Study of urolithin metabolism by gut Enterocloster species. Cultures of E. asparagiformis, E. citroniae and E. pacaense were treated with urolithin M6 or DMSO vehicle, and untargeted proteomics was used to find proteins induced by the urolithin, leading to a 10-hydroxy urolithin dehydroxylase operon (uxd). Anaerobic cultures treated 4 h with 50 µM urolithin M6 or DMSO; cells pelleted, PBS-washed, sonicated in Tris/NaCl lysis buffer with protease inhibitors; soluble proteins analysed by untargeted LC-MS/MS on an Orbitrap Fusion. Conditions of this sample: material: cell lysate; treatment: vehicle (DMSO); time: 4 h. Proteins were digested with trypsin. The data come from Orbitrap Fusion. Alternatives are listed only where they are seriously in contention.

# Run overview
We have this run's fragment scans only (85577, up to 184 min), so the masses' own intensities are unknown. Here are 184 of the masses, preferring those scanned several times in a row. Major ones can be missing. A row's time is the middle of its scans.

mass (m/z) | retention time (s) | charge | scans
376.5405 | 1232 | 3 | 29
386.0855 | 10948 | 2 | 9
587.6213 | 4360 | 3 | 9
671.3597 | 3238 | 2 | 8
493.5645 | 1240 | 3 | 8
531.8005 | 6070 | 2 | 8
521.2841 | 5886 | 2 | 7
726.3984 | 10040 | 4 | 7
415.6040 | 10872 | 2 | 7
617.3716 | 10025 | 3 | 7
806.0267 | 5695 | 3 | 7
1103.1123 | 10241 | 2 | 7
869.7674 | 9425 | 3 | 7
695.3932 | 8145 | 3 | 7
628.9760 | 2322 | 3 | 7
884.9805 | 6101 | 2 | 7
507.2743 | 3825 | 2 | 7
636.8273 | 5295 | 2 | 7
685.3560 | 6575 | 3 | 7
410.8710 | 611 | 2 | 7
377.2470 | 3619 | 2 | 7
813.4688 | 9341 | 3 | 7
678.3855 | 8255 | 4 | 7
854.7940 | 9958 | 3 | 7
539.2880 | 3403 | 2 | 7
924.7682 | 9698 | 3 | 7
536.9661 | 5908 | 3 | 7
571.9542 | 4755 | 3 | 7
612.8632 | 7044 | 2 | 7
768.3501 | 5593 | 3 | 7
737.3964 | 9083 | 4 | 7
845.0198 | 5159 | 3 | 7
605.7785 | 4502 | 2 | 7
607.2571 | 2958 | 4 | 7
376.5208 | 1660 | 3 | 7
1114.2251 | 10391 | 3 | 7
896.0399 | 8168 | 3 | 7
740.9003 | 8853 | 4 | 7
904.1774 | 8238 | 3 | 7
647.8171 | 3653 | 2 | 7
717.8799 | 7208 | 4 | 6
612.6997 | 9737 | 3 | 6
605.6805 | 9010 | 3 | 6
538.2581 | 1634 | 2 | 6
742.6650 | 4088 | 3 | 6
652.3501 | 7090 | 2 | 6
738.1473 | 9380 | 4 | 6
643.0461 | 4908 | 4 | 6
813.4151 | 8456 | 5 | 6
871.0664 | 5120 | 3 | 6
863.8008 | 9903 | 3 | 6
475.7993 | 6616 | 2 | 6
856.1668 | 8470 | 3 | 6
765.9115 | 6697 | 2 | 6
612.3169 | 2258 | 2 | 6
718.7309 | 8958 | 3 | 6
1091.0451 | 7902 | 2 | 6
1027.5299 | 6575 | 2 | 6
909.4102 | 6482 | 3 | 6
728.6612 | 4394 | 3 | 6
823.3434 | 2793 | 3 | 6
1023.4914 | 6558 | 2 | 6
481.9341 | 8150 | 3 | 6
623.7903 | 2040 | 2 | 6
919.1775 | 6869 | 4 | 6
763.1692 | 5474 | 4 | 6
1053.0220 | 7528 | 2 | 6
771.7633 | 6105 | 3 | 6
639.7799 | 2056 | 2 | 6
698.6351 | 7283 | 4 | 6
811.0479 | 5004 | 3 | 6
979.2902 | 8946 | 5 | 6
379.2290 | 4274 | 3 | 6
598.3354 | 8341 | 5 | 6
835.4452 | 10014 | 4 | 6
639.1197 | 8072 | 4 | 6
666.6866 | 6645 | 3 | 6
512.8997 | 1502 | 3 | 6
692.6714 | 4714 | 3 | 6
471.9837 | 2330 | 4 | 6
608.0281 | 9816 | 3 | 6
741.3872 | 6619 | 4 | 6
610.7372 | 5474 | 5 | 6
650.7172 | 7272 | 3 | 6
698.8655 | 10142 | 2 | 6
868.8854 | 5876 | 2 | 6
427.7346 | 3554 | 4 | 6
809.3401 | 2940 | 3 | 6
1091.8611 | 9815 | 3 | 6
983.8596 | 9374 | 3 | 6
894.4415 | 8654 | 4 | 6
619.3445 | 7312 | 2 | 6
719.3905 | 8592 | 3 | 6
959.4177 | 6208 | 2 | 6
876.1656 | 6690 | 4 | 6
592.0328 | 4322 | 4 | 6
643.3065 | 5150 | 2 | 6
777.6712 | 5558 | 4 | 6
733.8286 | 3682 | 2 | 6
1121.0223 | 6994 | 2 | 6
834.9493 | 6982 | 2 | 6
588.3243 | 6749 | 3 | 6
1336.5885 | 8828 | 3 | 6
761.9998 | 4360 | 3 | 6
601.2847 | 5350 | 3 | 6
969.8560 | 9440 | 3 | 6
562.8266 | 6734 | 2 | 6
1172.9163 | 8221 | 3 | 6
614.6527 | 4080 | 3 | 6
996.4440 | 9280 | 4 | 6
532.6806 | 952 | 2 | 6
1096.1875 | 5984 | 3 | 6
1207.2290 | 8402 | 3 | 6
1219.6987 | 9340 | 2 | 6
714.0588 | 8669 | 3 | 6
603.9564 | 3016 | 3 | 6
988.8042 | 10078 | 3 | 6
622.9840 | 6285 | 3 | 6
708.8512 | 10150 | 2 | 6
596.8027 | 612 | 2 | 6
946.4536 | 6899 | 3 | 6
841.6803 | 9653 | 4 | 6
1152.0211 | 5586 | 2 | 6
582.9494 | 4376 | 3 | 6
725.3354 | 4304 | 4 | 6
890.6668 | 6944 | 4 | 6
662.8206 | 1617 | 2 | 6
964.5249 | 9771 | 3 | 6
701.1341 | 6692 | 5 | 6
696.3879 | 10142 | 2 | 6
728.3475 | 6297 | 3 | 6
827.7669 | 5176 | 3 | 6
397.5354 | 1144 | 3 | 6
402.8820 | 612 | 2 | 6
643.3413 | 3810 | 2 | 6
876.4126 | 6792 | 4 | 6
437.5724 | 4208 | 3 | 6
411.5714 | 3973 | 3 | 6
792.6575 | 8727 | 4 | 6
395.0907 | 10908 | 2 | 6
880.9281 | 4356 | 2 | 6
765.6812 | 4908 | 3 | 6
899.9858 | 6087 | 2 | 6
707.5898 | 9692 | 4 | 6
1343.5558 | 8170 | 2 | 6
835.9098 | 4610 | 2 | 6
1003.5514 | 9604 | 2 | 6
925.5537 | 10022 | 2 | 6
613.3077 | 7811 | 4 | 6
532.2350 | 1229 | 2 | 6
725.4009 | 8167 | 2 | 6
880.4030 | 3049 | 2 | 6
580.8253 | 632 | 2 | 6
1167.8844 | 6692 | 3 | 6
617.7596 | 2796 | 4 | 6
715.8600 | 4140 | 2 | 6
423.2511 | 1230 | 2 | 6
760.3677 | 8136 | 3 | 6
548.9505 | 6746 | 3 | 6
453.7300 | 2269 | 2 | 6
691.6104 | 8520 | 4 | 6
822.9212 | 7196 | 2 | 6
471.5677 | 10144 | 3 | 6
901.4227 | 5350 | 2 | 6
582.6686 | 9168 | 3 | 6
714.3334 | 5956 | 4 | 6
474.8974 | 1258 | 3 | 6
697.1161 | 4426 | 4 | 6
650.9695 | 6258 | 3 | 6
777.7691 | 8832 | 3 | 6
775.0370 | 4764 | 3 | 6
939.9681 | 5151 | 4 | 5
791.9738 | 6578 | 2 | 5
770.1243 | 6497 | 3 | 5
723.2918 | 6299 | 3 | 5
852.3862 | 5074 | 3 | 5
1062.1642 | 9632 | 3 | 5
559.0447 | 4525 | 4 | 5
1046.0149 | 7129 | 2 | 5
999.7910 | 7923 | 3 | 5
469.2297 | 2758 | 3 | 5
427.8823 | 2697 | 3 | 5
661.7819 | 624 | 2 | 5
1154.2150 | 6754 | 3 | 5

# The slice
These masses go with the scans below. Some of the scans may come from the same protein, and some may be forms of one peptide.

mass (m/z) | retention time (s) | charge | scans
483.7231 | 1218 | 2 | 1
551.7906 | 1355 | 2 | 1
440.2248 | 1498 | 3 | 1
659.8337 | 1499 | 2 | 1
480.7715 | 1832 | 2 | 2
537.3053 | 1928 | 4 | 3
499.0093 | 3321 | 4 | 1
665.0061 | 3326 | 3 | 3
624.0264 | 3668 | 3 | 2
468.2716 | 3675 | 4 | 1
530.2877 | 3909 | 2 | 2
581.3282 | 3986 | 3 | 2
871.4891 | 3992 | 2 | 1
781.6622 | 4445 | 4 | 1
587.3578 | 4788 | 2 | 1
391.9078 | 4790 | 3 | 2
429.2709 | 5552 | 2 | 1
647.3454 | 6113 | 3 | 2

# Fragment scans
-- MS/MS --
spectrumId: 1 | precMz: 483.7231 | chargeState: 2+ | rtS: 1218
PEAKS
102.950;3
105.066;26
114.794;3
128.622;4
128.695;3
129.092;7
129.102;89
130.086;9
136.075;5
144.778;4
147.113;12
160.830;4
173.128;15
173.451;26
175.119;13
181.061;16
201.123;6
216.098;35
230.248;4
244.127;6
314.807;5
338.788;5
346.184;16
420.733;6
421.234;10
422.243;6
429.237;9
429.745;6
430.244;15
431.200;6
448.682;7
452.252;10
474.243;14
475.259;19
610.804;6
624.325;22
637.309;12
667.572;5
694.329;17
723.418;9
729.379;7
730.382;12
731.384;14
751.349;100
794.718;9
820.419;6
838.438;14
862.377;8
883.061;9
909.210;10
Interpretation: SQGGYQGNR (confidence 99%)
Source protein: a variant or close relative of Translation initiation factor IF-2 (infB, A0ABV2G4P3, Enterocloster citroniae)
Fragment matches: 751.349 y7 | 216.098 b2 | 694.329 y6 | 346.184 y3 | 474.243 y4 | 175.119 y1 | 637.309 y5 | 862.377 y8-NH3 | 136.075 imm(Y)

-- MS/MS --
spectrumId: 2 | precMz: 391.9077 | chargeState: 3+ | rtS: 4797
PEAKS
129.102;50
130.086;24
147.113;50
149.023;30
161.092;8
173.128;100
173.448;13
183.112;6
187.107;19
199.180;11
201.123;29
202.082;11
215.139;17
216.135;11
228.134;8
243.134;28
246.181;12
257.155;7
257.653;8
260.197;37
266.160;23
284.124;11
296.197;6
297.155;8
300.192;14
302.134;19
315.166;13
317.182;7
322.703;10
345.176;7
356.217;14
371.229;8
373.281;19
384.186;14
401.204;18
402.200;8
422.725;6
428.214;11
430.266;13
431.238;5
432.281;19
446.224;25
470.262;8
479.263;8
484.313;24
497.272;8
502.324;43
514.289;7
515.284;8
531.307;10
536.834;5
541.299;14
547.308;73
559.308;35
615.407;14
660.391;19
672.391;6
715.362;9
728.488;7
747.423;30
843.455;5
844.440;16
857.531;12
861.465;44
Interpretation: TSKEILEIIK (confidence 99%)
Source protein: Translation initiation factor IF-2 (infB, A0ABV2G4P3, Enterocloster citroniae)
Fragment matches: 129.102 y1-H2O | 147.113 y1 | 502.324 y4 | 260.197 y2 | 559.308 b5 | 446.224 b4 | 484.313 y4-H2O | 130.086 y1-NH3 | 373.281 y3 | 356.217 int. EIL | 541.299 b5-H2O | 615.407 y5 | 857.531 y7 | 428.214 b4-H2O | 161.092 a2 | 371.229 int. KEI | 728.488 y6 | 317.182 b3 | 345.176 int. SKE | 672.391 b6 | 536.834 y9^2

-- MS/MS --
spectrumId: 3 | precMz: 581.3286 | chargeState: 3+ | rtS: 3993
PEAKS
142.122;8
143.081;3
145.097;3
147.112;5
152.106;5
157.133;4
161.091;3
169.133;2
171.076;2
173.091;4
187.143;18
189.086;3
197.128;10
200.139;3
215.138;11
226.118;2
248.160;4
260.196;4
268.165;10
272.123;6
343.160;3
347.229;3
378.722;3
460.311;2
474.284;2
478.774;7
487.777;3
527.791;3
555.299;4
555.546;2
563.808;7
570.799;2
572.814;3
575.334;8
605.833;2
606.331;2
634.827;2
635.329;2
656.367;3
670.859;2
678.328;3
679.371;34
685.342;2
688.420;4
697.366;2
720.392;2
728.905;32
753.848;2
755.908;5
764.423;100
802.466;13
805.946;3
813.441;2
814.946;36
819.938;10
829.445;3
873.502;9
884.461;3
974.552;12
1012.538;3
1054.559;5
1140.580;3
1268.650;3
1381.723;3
Interpretation: LTAVFRPQNAQQQIK (confidence 99%)
Source protein: Translation initiation factor IF-2 (infB, A0ABV2G4P3, Enterocloster citroniae)
Fragment matches: 764.423 y13^2 | 814.946 y14^2 | 679.371 y11^2 | 728.905 y12^2 | 187.143 a2 | 215.138 b2 | 197.128 b2-H2O | 268.165 b3-H2O | 755.908 y13-NH3^2 | 147.112 y1 | 1054.559 y9 | 688.420 b6 | 260.196 y2 | 173.091 int. TA | 805.946 y14-H2O^2 | 145.097 int. TA-CO | 829.445 y7 | 527.791 y9^2 | 720.392 y12-NH3^2 | 670.859 y11-NH3^2 | 606.331 y10^2 iso1 | 474.284 int. AVFR | 605.833 y10^2 | 226.118 int. PQ

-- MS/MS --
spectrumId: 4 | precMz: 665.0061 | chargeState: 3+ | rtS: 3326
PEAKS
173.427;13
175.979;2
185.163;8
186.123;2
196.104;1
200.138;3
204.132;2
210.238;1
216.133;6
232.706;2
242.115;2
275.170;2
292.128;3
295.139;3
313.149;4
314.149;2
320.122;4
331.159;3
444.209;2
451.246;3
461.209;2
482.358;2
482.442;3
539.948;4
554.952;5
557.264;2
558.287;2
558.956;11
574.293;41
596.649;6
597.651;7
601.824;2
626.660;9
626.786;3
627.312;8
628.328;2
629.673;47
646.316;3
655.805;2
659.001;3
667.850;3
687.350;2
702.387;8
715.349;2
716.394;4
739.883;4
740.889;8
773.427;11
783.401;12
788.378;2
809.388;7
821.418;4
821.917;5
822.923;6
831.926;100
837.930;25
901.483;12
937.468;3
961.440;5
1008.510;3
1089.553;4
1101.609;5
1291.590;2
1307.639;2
Interpretation: DSKPSFETSIQAKPTSNR (confidence 99%)
Source protein: a variant or close relative of Translation initiation factor IF-2 (infB, A0ABV2G4P3, Enterocloster citroniae)
Fragment matches: 831.926 y15^2 | 574.293 y5 | 901.483 y8 | 783.401 y14^2 | 773.427 y7 | 626.660 y17^3 | 702.387 y6 | 597.651 y16^3 | 822.923 y15-H2O^2 | 216.133 int. SK | 554.952 y15^3 | 1101.609 y10 | 313.149 b3-H2O | 739.883 y13^2 | 659.001 prec-H2O^3 | 331.159 b3 | 200.138 int. AK | 646.316 b12^2 | 451.246 y8^2 | 601.824 y11^2 | 557.264 y5-NH3

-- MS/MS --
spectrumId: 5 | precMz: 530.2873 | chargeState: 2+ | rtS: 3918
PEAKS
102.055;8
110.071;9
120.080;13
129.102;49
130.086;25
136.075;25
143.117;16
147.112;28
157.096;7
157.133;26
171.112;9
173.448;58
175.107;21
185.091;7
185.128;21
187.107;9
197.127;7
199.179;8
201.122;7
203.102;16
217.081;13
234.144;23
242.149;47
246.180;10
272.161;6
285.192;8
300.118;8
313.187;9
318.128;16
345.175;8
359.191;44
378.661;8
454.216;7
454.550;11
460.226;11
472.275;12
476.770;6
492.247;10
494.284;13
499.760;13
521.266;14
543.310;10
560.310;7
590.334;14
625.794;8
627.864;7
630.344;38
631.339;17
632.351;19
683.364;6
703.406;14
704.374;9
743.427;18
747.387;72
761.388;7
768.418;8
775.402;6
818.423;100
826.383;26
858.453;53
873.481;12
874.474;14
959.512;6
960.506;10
Interpretation: VSELANELGK (confidence 85%); else AGIADGSIEVK (confidence 10%)
Source protein: Translation initiation factor IF-2 (infB, A0ABV2G4P3, Enterocloster citroniae)
Fragment matches, taking the likeliest candidate: 129.102 y1-H2O | 147.112 y1 | 130.086 y1-NH3 | 631.339 y6 | 873.481 y8 | 960.506 y9 | 187.107 b2 | 102.055 imm(E) | 560.310 y5
Another precursor seems to contribute: TTDLSALPDK (2+), giving 203.102 b2 | 318.128 b3 | 359.191 y3 | 472.275 y4 | 630.344 y6 | 743.427 y7 | 858.453 y8 | 959.512 y9

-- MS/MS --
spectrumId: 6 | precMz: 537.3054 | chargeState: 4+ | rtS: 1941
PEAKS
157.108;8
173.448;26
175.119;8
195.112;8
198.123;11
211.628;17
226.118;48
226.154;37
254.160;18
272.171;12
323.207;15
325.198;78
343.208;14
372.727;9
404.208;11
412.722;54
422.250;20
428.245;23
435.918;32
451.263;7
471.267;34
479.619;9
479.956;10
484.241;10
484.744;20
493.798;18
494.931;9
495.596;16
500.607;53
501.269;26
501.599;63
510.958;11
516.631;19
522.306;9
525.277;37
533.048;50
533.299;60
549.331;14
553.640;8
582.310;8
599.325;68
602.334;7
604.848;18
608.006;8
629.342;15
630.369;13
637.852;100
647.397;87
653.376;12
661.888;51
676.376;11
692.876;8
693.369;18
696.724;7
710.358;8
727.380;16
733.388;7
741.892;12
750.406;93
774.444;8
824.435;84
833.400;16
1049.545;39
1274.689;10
Interpretation: RPAPPKPQPKPQPQQQAPR (confidence 99%)
Source protein: Translation initiation factor IF-2 (infB, A0ABV2G4P3, Enterocloster citroniae)
Fragment matches: 637.852 y11^2 | 750.406 y13^2 | 647.397 b6 | 824.435 y7 | 325.198 b3 | 599.325 y5 | 533.299 prec-NH3^4 iso1 | 412.722 y7^2 | 500.607 y13^3 | 661.888 b12^2 | 533.048 prec-NH3^4 | 226.118 int. PQ | 1049.545 y9 | 226.154 int. PK | 525.277 y9^2 | 471.267 y4 | 428.245 b8-NH3^2 | 422.250 b4 | 516.631 b14^3 | 693.369 y12-NH3^2 | 254.160 b2 | 211.628 b4^2 | 727.380 y6 | 629.342 y11-NH3^2 | 323.207 int. PPK | 343.208 y3 | 549.331 b10^2 | 630.369 b6-NH3 | 272.171 y2 | 741.892 y13-NH3^2 | 653.376 b12-NH3^2 | 404.208 y7-NH3^2 | 198.123 int. PQ-CO | 676.376 int. PQPKPQ | 1274.689 y11 | 372.727 b7^2 | 195.112 int. PP | 710.358 y6-NH3 | 175.119 y1 | 608.006 y16^3 | 774.444 b14^2 | 157.108 y1-H2O | 451.263 int. PKPQ

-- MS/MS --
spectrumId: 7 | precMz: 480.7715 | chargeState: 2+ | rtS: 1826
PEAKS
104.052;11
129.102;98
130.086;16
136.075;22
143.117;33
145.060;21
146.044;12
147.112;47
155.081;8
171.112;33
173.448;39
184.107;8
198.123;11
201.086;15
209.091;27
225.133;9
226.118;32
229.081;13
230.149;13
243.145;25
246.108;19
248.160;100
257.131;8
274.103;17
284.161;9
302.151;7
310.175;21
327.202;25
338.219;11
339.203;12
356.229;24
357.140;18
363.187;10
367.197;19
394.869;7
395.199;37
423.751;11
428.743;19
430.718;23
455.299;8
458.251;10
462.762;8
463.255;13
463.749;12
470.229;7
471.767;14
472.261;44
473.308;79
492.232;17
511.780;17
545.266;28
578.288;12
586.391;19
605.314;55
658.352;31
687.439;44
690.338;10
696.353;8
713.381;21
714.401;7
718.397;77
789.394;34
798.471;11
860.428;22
Interpretation: NKLIEDTK (confidence 99%)
Source protein: a variant or close relative of Translation initiation factor IF-2 (infB, A0ABV2G4P3, Enterocloster citroniae)
Fragment matches: 248.160 y2 | 129.102 y1-H2O | 718.397 y6 | 605.314 y5 | 147.112 y1 | 472.261 prec-NH3^2 | 226.118 b2-NH3 | 243.145 b2 | 356.229 b3 | 713.381 b6 | 492.232 y4 | 130.086 y1-NH3 | 471.767 prec-H2O^2 | 230.149 y2-H2O | 339.203 b3-NH3 | 338.219 b3-H2O | 423.751 y7^2 | 363.187 y3 | 225.133 b2-H2O | 696.353 b6-NH3

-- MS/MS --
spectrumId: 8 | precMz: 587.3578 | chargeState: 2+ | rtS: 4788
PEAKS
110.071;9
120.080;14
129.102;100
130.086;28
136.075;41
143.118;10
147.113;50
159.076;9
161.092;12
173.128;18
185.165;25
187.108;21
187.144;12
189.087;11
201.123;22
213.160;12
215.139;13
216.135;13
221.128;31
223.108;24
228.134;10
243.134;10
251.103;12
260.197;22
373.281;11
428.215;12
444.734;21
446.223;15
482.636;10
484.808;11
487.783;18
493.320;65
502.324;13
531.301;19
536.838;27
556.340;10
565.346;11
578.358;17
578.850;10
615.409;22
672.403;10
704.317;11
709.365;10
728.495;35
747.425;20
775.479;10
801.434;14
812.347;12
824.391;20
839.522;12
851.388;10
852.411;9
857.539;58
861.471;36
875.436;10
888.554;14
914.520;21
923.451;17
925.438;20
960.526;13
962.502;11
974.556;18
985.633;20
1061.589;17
Same neutral mass as scan 2, in a different charge state and at about the same time. Recurring here: that scan's y1, y2, y3, y4, y5, y6, y7 and y9^2.
Interpretation: TSKEILEIIK (confidence 99%)
Source protein: Translation initiation factor IF-2 (infB, A0ABV2G4P3, Enterocloster citroniae)
Fragment matches: 129.102 y1-H2O | 493.320 y8^2 | 857.539 y7 | 147.113 y1 | 728.495 y6 | 130.086 y1-NH3 | 536.838 y9^2 | 615.409 y5 | 260.197 y2 | 914.520 b8 | 985.633 y8 | 578.358 prec-H2O^2 | 446.223 b4 | 801.434 b7 | 502.324 y4 | 839.522 y7-H2O | 161.092 a2 | 428.215 b4-H2O | 484.808 y8-NH3^2 | 189.087 b2 | 373.281 y3 | 578.850 prec-NH3^2 | 672.403 b6

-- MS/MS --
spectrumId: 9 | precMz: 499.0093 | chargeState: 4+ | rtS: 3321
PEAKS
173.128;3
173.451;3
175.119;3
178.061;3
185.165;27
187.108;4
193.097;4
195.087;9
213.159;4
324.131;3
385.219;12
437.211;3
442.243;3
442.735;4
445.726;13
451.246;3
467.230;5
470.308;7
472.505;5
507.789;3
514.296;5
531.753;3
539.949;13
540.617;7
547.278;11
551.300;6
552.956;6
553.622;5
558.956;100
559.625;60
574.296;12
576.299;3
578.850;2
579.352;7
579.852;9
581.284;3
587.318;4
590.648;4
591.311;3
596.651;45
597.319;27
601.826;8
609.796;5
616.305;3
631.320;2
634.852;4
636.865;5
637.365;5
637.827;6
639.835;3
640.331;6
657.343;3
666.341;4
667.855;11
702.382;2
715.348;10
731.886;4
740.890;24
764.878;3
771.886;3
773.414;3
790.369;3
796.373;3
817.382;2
The same neutral mass as scan 4, in a different charge state and at about the same time. The peaks in common include scan 4's y5, y6, y7, y8^2 and y11^2.
Interpretation: DSKPSFETSIQAKPTSNR (confidence 90%)
Source protein: a variant or close relative of Translation initiation factor IF-2 (infB, A0ABV2G4P3, Enterocloster citroniae)
Fragment matches: 539.949 b15^3 | 574.296 y5 | 601.826 y11^2 | 551.300 y10^2 | 442.735 y8-NH3^2 | 666.341 y12^2 | 773.414 y7 | 657.343 y12-H2O^2 | 451.246 y8^2 | 442.243 y8-H2O^2 | 507.789 y9^2 | 175.119 y1 | 702.382 y6

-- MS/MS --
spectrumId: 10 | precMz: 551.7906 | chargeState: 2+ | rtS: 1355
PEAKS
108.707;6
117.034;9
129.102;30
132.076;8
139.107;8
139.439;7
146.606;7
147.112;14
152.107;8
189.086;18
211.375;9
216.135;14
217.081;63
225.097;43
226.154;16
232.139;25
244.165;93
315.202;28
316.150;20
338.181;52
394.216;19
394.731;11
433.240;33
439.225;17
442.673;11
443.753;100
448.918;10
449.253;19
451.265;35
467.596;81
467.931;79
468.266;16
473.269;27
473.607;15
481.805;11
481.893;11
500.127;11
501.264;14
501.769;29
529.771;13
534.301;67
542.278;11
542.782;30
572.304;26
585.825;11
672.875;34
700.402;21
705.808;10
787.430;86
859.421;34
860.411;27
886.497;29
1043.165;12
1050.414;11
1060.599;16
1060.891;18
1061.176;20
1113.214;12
Interpretation: TDVSKQEAPK (confidence 99%)
Source protein: Translation initiation factor IF-2 (infB, A0ABV2G4P3, Enterocloster citroniae)
Fragment matches: 443.753 y8^2 | 244.165 y2 | 787.430 y7 | 217.081 b2 | 859.421 b8 | 542.782 prec-H2O^2 | 129.102 y1-H2O | 886.497 y8 | 315.202 y3 | 572.304 y5 | 700.402 y6 | 316.150 b3 | 394.216 y7^2 | 189.086 a2 | 226.154 y2-H2O | 501.264 y9^2 | 147.112 y1

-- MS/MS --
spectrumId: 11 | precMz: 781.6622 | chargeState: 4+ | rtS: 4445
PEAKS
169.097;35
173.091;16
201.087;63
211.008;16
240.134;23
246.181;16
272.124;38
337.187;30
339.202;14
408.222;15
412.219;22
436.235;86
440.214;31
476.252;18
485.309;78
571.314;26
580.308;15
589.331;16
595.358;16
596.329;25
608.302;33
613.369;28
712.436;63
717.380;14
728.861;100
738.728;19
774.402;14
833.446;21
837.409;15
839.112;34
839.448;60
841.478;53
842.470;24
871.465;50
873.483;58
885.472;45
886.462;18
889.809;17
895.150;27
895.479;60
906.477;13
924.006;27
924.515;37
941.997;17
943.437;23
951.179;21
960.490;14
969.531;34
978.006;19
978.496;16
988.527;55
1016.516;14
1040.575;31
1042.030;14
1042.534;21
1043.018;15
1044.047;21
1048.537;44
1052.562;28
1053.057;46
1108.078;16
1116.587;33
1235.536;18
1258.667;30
Interpretation: AEAPAPAPSVQQETPRPQVQAQEVQPAAVK isolated at M+1 (confidence 99%)
Source protein: Translation initiation factor IF-2 (infB, A0ABV2G4P3, Enterocloster citroniae)
Fragment matches: 485.309 y5 | 201.087 b2 | 712.436 y7 | 895.479 y25^3 iso1 | 839.448 y23^3 iso1 | 873.483 y16^2 | 988.527 y18^2 | 841.478 y8 | 1053.057 y19^2 iso1 | 272.124 b3 | 924.515 y17^2 iso1 | 169.097 int. AP | 969.531 y9 | 839.112 y23^3 | 608.302 b7 | 1116.587 y20^2 | 440.214 b5 | 1040.575 y10 | 337.187 int. APAP | 1052.562 y19^2 | 613.369 y6 | 924.006 y17^2 | 895.150 y25^3 | 240.134 int. APA | 412.219 a5 | 951.179 y27^3 | 1042.534 b20^2 iso1 | 1044.047 y19-NH3^2 | 978.006 b19^2 | 246.181 y2 | 173.091 a2 | 1108.078 y20-NH3^2 | 580.308 a7 | 1042.030 b20^2 | 339.202 int. PAAV

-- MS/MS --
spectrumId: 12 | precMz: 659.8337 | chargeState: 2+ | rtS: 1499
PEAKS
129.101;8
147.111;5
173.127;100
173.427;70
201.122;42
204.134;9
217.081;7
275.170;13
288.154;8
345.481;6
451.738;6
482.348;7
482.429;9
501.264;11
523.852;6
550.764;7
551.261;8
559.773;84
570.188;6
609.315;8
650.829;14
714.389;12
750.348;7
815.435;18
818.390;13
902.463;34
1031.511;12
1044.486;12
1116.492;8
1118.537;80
Interpretation: TVSESTGRPEAGK (confidence 99%)
Source protein: Translation initiation factor IF-2 (infB, A0ABV2G4P3, Enterocloster citroniae)
Fragment matches: 173.127 a2 | 559.773 y11^2 | 1118.537 y11 | 201.122 b2 | 902.463 y9 | 815.435 y8 | 650.829 prec-H2O^2 | 275.170 y3 | 818.390 b8 | 1031.511 y10 | 1044.486 b10 | 714.389 y7 | 501.264 y5 | 204.134 y2 | 129.101 y1-H2O | 288.154 b3 | 609.315 y12^2 | 551.261 y11-NH3^2 | 550.764 y11-H2O^2 | 217.081 int. SE | 451.738 y9^2 | 147.111 y1

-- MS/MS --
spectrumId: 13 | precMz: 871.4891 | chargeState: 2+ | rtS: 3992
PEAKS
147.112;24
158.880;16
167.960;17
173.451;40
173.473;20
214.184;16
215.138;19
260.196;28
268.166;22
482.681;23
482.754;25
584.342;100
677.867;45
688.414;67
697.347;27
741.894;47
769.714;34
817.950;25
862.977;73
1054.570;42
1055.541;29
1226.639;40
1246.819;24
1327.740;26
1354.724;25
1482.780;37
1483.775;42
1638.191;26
Same neutral mass as scan 3, at another charge and at about the same time. Shared peaks include scan 3's b2, b6, y1, y2 and y9.
Interpretation: LTAVFRPQNAQQQIK (confidence 90%)
Source protein: Translation initiation factor IF-2 (infB, A0ABV2G4P3, Enterocloster citroniae)
Fragment matches: 862.977 prec-NH3^2 | 688.414 b6 | 741.894 b13^2 | 677.867 b12^2 | 1054.570 y9 | 1483.775 b13 iso1 | 1482.780 b13 | 260.196 y2 | 1354.724 b12 | 147.112 y1 | 268.166 b3-H2O | 215.138 b2

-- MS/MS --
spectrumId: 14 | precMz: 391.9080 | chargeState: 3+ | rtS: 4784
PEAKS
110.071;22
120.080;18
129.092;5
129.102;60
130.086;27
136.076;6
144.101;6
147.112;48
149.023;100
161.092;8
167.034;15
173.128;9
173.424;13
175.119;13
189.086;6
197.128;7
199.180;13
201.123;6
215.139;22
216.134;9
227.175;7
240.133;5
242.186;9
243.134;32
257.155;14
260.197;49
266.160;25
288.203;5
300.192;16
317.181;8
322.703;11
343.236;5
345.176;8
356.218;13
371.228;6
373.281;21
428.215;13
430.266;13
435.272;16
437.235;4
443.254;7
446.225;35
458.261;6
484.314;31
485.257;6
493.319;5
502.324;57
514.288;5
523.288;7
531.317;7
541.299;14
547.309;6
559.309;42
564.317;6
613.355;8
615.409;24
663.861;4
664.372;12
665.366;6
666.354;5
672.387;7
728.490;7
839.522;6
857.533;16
Same precursor as scan 2 and at about the same time. The peaks in common include that scan's b6, y1, y2, y3, y4, y5, y6 and y7.
Interpretation: TSKEILEIIK (confidence 99%)
Source protein: Translation initiation factor IF-2 (infB, A0ABV2G4P3, Enterocloster citroniae)
Fragment matches: 129.102 y1-H2O | 502.324 y4 | 260.197 y2 | 147.112 y1 | 559.309 b5 | 446.225 b4 | 243.134 int. EI | 484.314 y4-H2O | 130.086 y1-NH3 | 615.409 y5 | 215.139 int. EI-CO | 373.281 y3 | 857.533 y7 | 541.299 b5-H2O | 356.218 int. EIL | 199.180 int. IL-CO | 428.215 b4-H2O | 242.186 y2-H2O | 216.134 int. SK | 161.092 a2 | 317.181 b3 | 345.176 int. SKE | 728.490 y6 | 531.317 a5 | 227.175 int. IL | 672.387 b6 | 189.086 b2 | 371.228 int. KEI | 839.522 y7-H2O | 458.261 int. SKEI | 485.257 int. EILE | 493.319 y8^2

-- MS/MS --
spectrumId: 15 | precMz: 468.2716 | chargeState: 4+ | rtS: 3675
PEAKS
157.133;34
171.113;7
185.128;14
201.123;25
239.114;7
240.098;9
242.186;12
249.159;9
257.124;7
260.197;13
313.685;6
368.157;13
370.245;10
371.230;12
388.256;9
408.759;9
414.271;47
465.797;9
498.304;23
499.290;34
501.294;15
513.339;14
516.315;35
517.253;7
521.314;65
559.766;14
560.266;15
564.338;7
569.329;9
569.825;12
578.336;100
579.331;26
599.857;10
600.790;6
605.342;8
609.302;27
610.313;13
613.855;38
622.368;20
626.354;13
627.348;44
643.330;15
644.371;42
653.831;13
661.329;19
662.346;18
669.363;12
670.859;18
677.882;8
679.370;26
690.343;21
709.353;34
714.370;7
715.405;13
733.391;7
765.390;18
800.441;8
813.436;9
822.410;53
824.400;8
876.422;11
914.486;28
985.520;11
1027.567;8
Interpretation: KLTAVFRPQNAQQQIK (confidence 99%)
Source protein: Translation initiation factor IF-2 (infB, A0ABV2G4P3, Enterocloster citroniae)
Fragment matches: 578.336 b10^2 | 521.314 b9^2 | 414.271 b4 | 627.348 y5-NH3 | 644.371 y5 | 613.855 b11^2 | 516.315 y4 | 499.290 y4-NH3 | 679.370 y11^2 | 498.304 y4-H2O | 670.859 y11-NH3^2 | 513.339 b5 | 260.197 y2 | 715.405 y6 | 242.186 b2 | 569.825 b10-NH3^2 | 371.230 y3-NH3 | 370.245 y3-H2O | 388.256 y3 | 408.759 b7^2 | 569.329 b10-H2O^2 | 605.342 b11-NH3^2 | 677.882 b12^2 | 257.124 int. QQ | 171.113 int. AV

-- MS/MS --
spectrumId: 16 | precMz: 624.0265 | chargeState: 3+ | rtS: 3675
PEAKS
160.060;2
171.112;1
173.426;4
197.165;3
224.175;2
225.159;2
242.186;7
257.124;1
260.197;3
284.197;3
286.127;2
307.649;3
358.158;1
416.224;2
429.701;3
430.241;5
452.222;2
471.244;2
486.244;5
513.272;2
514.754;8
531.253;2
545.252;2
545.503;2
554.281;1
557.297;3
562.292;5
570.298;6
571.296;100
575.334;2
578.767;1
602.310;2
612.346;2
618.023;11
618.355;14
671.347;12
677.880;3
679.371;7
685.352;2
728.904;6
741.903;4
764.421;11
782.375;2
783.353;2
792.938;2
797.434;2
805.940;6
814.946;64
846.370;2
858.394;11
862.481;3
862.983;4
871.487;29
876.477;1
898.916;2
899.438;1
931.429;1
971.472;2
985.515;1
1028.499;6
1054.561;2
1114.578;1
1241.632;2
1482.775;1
The same neutral mass as scan 15, at another charge and at about the same time. Shared peaks include scan 15's b2, b12^2, y2 and y11^2.
Interpretation: KLTAVFRPQNAQQQIK (confidence 99%)
Source protein: Translation initiation factor IF-2 (infB, A0ABV2G4P3, Enterocloster citroniae)
Fragment matches: 814.946 y14^2 | 871.487 y15^2 | 618.355 prec-NH3^3 | 764.421 y13^2 | 618.023 prec-H2O^3 | 679.371 y11^2 | 242.186 b2 | 805.940 b14^2 | 728.904 y12^2 | 862.983 b15^2 iso1 | 862.481 b15^2 | 677.880 b12^2 | 260.197 y2 | 1054.561 y9 | 224.175 b2-H2O | 797.434 b14-NH3^2 | 225.159 b2-NH3 | 257.124 int. QQ | 171.112 int. AV

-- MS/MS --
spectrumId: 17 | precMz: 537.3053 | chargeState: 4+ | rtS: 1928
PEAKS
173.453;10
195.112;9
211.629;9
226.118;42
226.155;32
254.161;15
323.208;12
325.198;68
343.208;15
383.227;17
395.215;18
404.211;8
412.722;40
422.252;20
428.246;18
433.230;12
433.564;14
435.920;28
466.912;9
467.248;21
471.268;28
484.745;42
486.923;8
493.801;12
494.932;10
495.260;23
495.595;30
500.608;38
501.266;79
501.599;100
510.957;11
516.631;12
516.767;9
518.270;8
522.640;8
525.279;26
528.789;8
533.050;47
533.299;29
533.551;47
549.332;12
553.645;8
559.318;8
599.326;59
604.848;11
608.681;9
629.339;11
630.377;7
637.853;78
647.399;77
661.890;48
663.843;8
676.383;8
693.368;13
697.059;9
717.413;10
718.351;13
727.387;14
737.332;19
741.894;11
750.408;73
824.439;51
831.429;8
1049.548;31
The same precursor as scan 6 and at about the same time. Recurring here: scan 6's y6, y7, y7^2, y9, y9^2, y11^2, y13^2 and y13^3.
Interpretation: RPAPPKPQPKPQPQQQAPR (confidence 99%)
Source protein: Translation initiation factor IF-2 (infB, A0ABV2G4P3, Enterocloster citroniae)
Fragment matches: 637.853 y11^2 | 647.399 b6 | 750.408 y13^2 | 325.198 b3 | 599.326 y5 | 824.439 y7 | 661.890 b12^2 | 533.551 prec-NH3^4 iso2 | 533.050 prec-NH3^4 | 226.118 int. PQ | 412.722 y7^2 | 500.608 y13^3 | 226.155 int. PK | 1049.548 y9 | 533.299 prec-NH3^4 iso1 | 471.268 y4 | 525.279 y9^2 | 422.252 b4 | 428.246 b8-NH3^2 | 254.161 b2 | 343.208 y3 | 727.387 y6 | 693.368 y12-NH3^2 | 323.208 int. PPK | 549.332 b10^2 | 516.631 b14^3 | 629.339 y11-NH3^2 | 741.894 y13-NH3^2 | 211.629 b4^2 | 195.112 int. PP | 516.767 y9-NH3^2 | 404.211 y7-NH3^2 | 559.318 b15^3 | 630.377 b6-NH3

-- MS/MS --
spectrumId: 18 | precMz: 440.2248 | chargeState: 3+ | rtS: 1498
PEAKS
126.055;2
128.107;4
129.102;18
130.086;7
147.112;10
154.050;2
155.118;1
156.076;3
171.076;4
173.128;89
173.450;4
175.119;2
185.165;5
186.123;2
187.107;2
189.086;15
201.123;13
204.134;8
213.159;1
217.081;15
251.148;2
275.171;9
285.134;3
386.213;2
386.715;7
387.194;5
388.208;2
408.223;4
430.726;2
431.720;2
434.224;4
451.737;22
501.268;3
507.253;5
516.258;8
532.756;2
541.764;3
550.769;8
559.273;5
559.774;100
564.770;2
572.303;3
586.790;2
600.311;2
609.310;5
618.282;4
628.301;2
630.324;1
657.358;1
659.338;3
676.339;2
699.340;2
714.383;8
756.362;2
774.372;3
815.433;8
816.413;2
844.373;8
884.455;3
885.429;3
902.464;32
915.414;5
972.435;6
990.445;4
Same neutral mass as scan 12, at another charge and at about the same time. Shared peaks include scan 12's y3, y5, y7, y8, y9, y9^2, y11^2 and y12^2.
Interpretation: TVSESTGRPEAGK (confidence 99%)
Source protein: Translation initiation factor IF-2 (infB, A0ABV2G4P3, Enterocloster citroniae)
Fragment matches: 559.774 y11^2 | 173.128 a2 | 902.464 y9 | 451.737 y9^2 | 129.102 y1-H2O | 189.086 int. ST | 217.081 int. SE | 201.123 b2 | 147.112 y1 | 275.171 y3 | 516.258 y10^2 | 550.769 y11-H2O^2 | 815.433 y8 | 714.383 y7 | 204.134 y2 | 130.086 y1-NH3 | 507.253 y10-H2O^2 | 609.310 y12^2 | 171.076 int. ST-H2O | 408.223 y8^2 | 434.224 prec-H2O^3 | 501.268 y5 | 884.455 y9-H2O | 885.429 y9-NH3 | 186.123 y2-H2O | 600.311 y12-H2O^2 | 187.107 y2-NH3 | 657.358 y6

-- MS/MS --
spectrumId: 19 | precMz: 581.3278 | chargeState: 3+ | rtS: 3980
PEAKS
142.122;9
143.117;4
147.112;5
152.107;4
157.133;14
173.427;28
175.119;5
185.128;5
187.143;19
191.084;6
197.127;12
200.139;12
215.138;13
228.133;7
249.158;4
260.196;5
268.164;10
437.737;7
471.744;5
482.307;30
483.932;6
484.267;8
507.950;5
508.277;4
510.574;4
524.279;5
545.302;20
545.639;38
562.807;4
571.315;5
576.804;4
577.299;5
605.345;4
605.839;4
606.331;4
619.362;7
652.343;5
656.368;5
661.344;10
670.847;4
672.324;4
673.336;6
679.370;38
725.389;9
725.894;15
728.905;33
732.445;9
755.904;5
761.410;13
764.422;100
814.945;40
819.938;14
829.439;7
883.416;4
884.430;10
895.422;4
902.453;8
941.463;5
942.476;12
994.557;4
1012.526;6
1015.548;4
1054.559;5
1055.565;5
The same neutral mass as scan 13, in a different charge state and at about the same time. Recurring here: scan 13's b2, y1, y2 and y9.
Interpretation: LTAVFRPQNAQQQIK (confidence 99%)
Source protein: Translation initiation factor IF-2 (infB, A0ABV2G4P3, Enterocloster citroniae)
Fragment matches: 764.422 y13^2 | 814.945 y14^2 | 679.370 y11^2 | 728.905 y12^2 | 187.143 a2 | 215.138 b2 | 197.127 b2-H2O | 268.164 b3-H2O | 260.196 y2 | 1055.565 y9 iso1 | 1054.559 y9 | 147.112 y1 | 755.904 y13-NH3^2 | 605.839 y10^2 | 670.847 y11-NH3^2

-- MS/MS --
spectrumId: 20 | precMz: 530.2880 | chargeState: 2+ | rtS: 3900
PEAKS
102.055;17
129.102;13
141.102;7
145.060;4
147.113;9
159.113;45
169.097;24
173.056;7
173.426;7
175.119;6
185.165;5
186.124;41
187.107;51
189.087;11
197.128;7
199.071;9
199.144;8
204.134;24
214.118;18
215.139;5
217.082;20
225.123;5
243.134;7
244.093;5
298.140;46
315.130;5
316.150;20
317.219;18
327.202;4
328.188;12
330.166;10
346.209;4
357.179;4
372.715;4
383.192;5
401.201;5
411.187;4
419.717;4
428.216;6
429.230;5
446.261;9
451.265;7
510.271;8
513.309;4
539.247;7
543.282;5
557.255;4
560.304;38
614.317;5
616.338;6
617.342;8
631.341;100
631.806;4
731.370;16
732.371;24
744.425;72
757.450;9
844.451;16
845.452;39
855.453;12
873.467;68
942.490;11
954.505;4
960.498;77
Same precursor as scan 5 and at about the same time. Recurring here: that scan's b2, y1, y5, y6, y8 and y9.
Interpretation: VSELANELGK (confidence 99%)
Source protein: Translation initiation factor IF-2 (infB, A0ABV2G4P3, Enterocloster citroniae)
Fragment matches: 631.341 y6 | 960.498 y9 | 744.425 y7 | 873.467 y8 | 187.107 b2 | 298.140 b3-H2O | 159.113 a2 | 186.124 y2-H2O | 560.304 y5 | 169.097 b2-H2O | 204.134 y2 | 316.150 b3 | 217.082 int. SE | 317.219 y3 | 102.055 imm(E) | 129.102 y1-H2O | 855.453 y8-H2O | 942.490 y9-H2O | 189.087 int. SE-CO | 330.166 int. SEL | 147.113 y1 | 446.261 y4 | 199.071 int. SE-H2O | 243.134 int. EL | 428.216 int. ELAN | 614.317 b6 | 215.139 int. EL-CO | 429.230 b4 | 315.130 int. ANE | 543.282 y5-NH3 | 244.093 int. NE | 225.123 int. EL-H2O | 401.201 int. SELA | 357.179 int. NEL | 372.715 y7^2

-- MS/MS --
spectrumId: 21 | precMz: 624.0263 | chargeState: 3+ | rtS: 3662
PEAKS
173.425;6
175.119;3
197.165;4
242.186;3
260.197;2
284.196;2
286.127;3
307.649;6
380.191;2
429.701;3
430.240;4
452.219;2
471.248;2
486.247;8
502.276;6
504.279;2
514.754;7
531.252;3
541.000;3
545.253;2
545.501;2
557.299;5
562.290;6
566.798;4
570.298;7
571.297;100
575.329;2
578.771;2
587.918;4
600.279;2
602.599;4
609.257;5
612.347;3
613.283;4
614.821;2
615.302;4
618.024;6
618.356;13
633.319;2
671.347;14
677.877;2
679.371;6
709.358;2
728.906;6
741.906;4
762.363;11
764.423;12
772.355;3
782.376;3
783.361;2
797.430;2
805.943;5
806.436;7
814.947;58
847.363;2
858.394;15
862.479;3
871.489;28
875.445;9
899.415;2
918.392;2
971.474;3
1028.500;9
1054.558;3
Same neutral mass as scan 15, in a different charge state and at about the same time. Recurring here: scan 15's b2, b12^2, y2 and y11^2.
Interpretation: KLTAVFRPQNAQQQIK (confidence 99%)
Source protein: Translation initiation factor IF-2 (infB, A0ABV2G4P3, Enterocloster citroniae)
Fragment matches: 814.947 y14^2 | 871.489 y15^2 | 618.356 prec-NH3^3 | 764.423 y13^2 | 806.436 y14-NH3^2 | 618.024 prec-H2O^3 | 679.371 y11^2 | 728.906 y12^2 | 805.943 b14^2 | 741.906 b13^2 | 242.186 b2 | 862.479 b15^2 | 1054.558 y9 | 677.877 b12^2 | 260.197 y2 | 797.430 b14-NH3^2

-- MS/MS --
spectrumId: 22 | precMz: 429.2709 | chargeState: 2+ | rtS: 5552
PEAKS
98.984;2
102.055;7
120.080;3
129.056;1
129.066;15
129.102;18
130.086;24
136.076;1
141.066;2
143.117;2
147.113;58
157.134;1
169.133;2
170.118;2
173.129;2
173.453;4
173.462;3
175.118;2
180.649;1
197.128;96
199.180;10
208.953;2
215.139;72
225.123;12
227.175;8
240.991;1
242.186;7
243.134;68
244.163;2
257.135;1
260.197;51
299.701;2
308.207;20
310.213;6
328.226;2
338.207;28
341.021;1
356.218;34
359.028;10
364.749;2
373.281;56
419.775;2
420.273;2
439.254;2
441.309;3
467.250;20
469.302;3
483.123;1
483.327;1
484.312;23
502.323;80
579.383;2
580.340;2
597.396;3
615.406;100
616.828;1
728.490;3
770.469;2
Compared with scan 8, the neutral mass is about 316.17 Da lighter. Shared peaks include scan 8's y1, y2, y3, y4, y5 and y6.
Interpretation: EILEIIK (confidence 98%)
Source protein: Translation initiation factor IF-2 (infB, A0ABV2G4P3, Enterocloster citroniae)
Fragment matches: 615.406 y5 | 502.323 y4 | 215.139 a2 | 243.134 b2 | 147.113 y1 | 373.281 y3 | 260.197 y2 | 356.218 b3 | 338.207 b3-H2O | 130.086 y1-NH3 | 484.312 y4-H2O | 467.250 b4-H2O | 308.207 y5^2 | 129.102 y1-H2O | 225.123 b2-H2O | 199.180 int. IL-CO | 227.175 int. IL | 102.055 a1 | 242.186 y2-H2O | 469.302 int. ILEI | 597.396 y5-H2O | 728.490 y6 | 328.226 a3 | 364.749 y6^2

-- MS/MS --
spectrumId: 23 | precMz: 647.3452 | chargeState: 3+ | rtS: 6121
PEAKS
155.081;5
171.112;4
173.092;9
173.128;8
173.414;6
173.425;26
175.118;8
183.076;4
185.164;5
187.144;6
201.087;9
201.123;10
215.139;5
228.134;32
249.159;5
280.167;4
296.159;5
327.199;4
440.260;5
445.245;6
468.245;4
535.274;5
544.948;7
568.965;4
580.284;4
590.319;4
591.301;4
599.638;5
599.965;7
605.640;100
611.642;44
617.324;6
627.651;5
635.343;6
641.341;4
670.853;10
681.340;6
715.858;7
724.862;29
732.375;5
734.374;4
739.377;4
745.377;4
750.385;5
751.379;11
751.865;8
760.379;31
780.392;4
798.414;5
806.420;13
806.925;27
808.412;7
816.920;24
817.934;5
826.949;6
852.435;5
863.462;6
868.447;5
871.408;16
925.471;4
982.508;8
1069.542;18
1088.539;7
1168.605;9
Interpretation: ASGIGTIAGSYVLDGKFQR (confidence 90%)
Source protein: a variant or close relative of Translation initiation factor IF-2 (infB, A0ABV2G4P3, Enterocloster citroniae)
Fragment matches: 806.420 y15^2 | 670.853 y12^2 | 175.118 y1 | 635.343 y11^2 | 863.462 y7 | 732.375 y6-H2O | 750.385 y6 | 641.341 prec-H2O^3
Another precursor seems to contribute: INVPTVFVSGGPM(+15.99)LAGHVK (3+), giving 228.134 b2 | 327.199 b3 | 440.260 y4 | 982.508 y10 | 1069.542 y11 | 1168.605 y12

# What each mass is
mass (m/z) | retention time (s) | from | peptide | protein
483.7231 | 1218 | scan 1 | SQGGYQGNR | a variant or close relative of infB
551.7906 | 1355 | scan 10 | TDVSKQEAPK | infB
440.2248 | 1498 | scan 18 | TVSESTGRPEAGK | infB
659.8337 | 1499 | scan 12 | TVSESTGRPEAGK | infB
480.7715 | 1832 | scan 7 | NKLIEDTK | a variant or close relative of infB
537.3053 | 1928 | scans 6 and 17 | RPAPPKPQPKPQPQQQAPR | infB
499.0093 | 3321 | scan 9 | DSKPSFETSIQAKPTSNR | a variant or close relative of infB
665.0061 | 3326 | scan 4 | DSKPSFETSIQAKPTSNR | a variant or close relative of infB
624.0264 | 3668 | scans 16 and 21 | KLTAVFRPQNAQQQIK | infB
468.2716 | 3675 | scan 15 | KLTAVFRPQNAQQQIK | infB
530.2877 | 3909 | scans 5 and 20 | VSELANELGK | infB
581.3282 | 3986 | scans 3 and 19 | LTAVFRPQNAQQQIK | infB
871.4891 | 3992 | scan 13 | LTAVFRPQNAQQQIK | infB
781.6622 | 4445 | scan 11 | AEAPAPAPSVQQETPRPQVQAQEVQPAAVK isolated at M+1 | infB
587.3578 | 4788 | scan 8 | TSKEILEIIK | infB
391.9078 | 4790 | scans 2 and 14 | TSKEILEIIK | infB
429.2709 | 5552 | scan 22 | EILEIIK | infB
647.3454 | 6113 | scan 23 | ASGIGTIAGSYVLDGKFQR | a variant or close relative of infB

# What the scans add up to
- Scans 1, 2, 3, 4, 5, 6, 7, 8, 9, 10, 11, 12, 13, 14, 15, 16, 17, 18, 19, 20, 21, 22 and 23: 13 peptides of Translation initiation factor IF-2 (infB, A0ABV2G4P3, Enterocloster citroniae) or of its close relatives.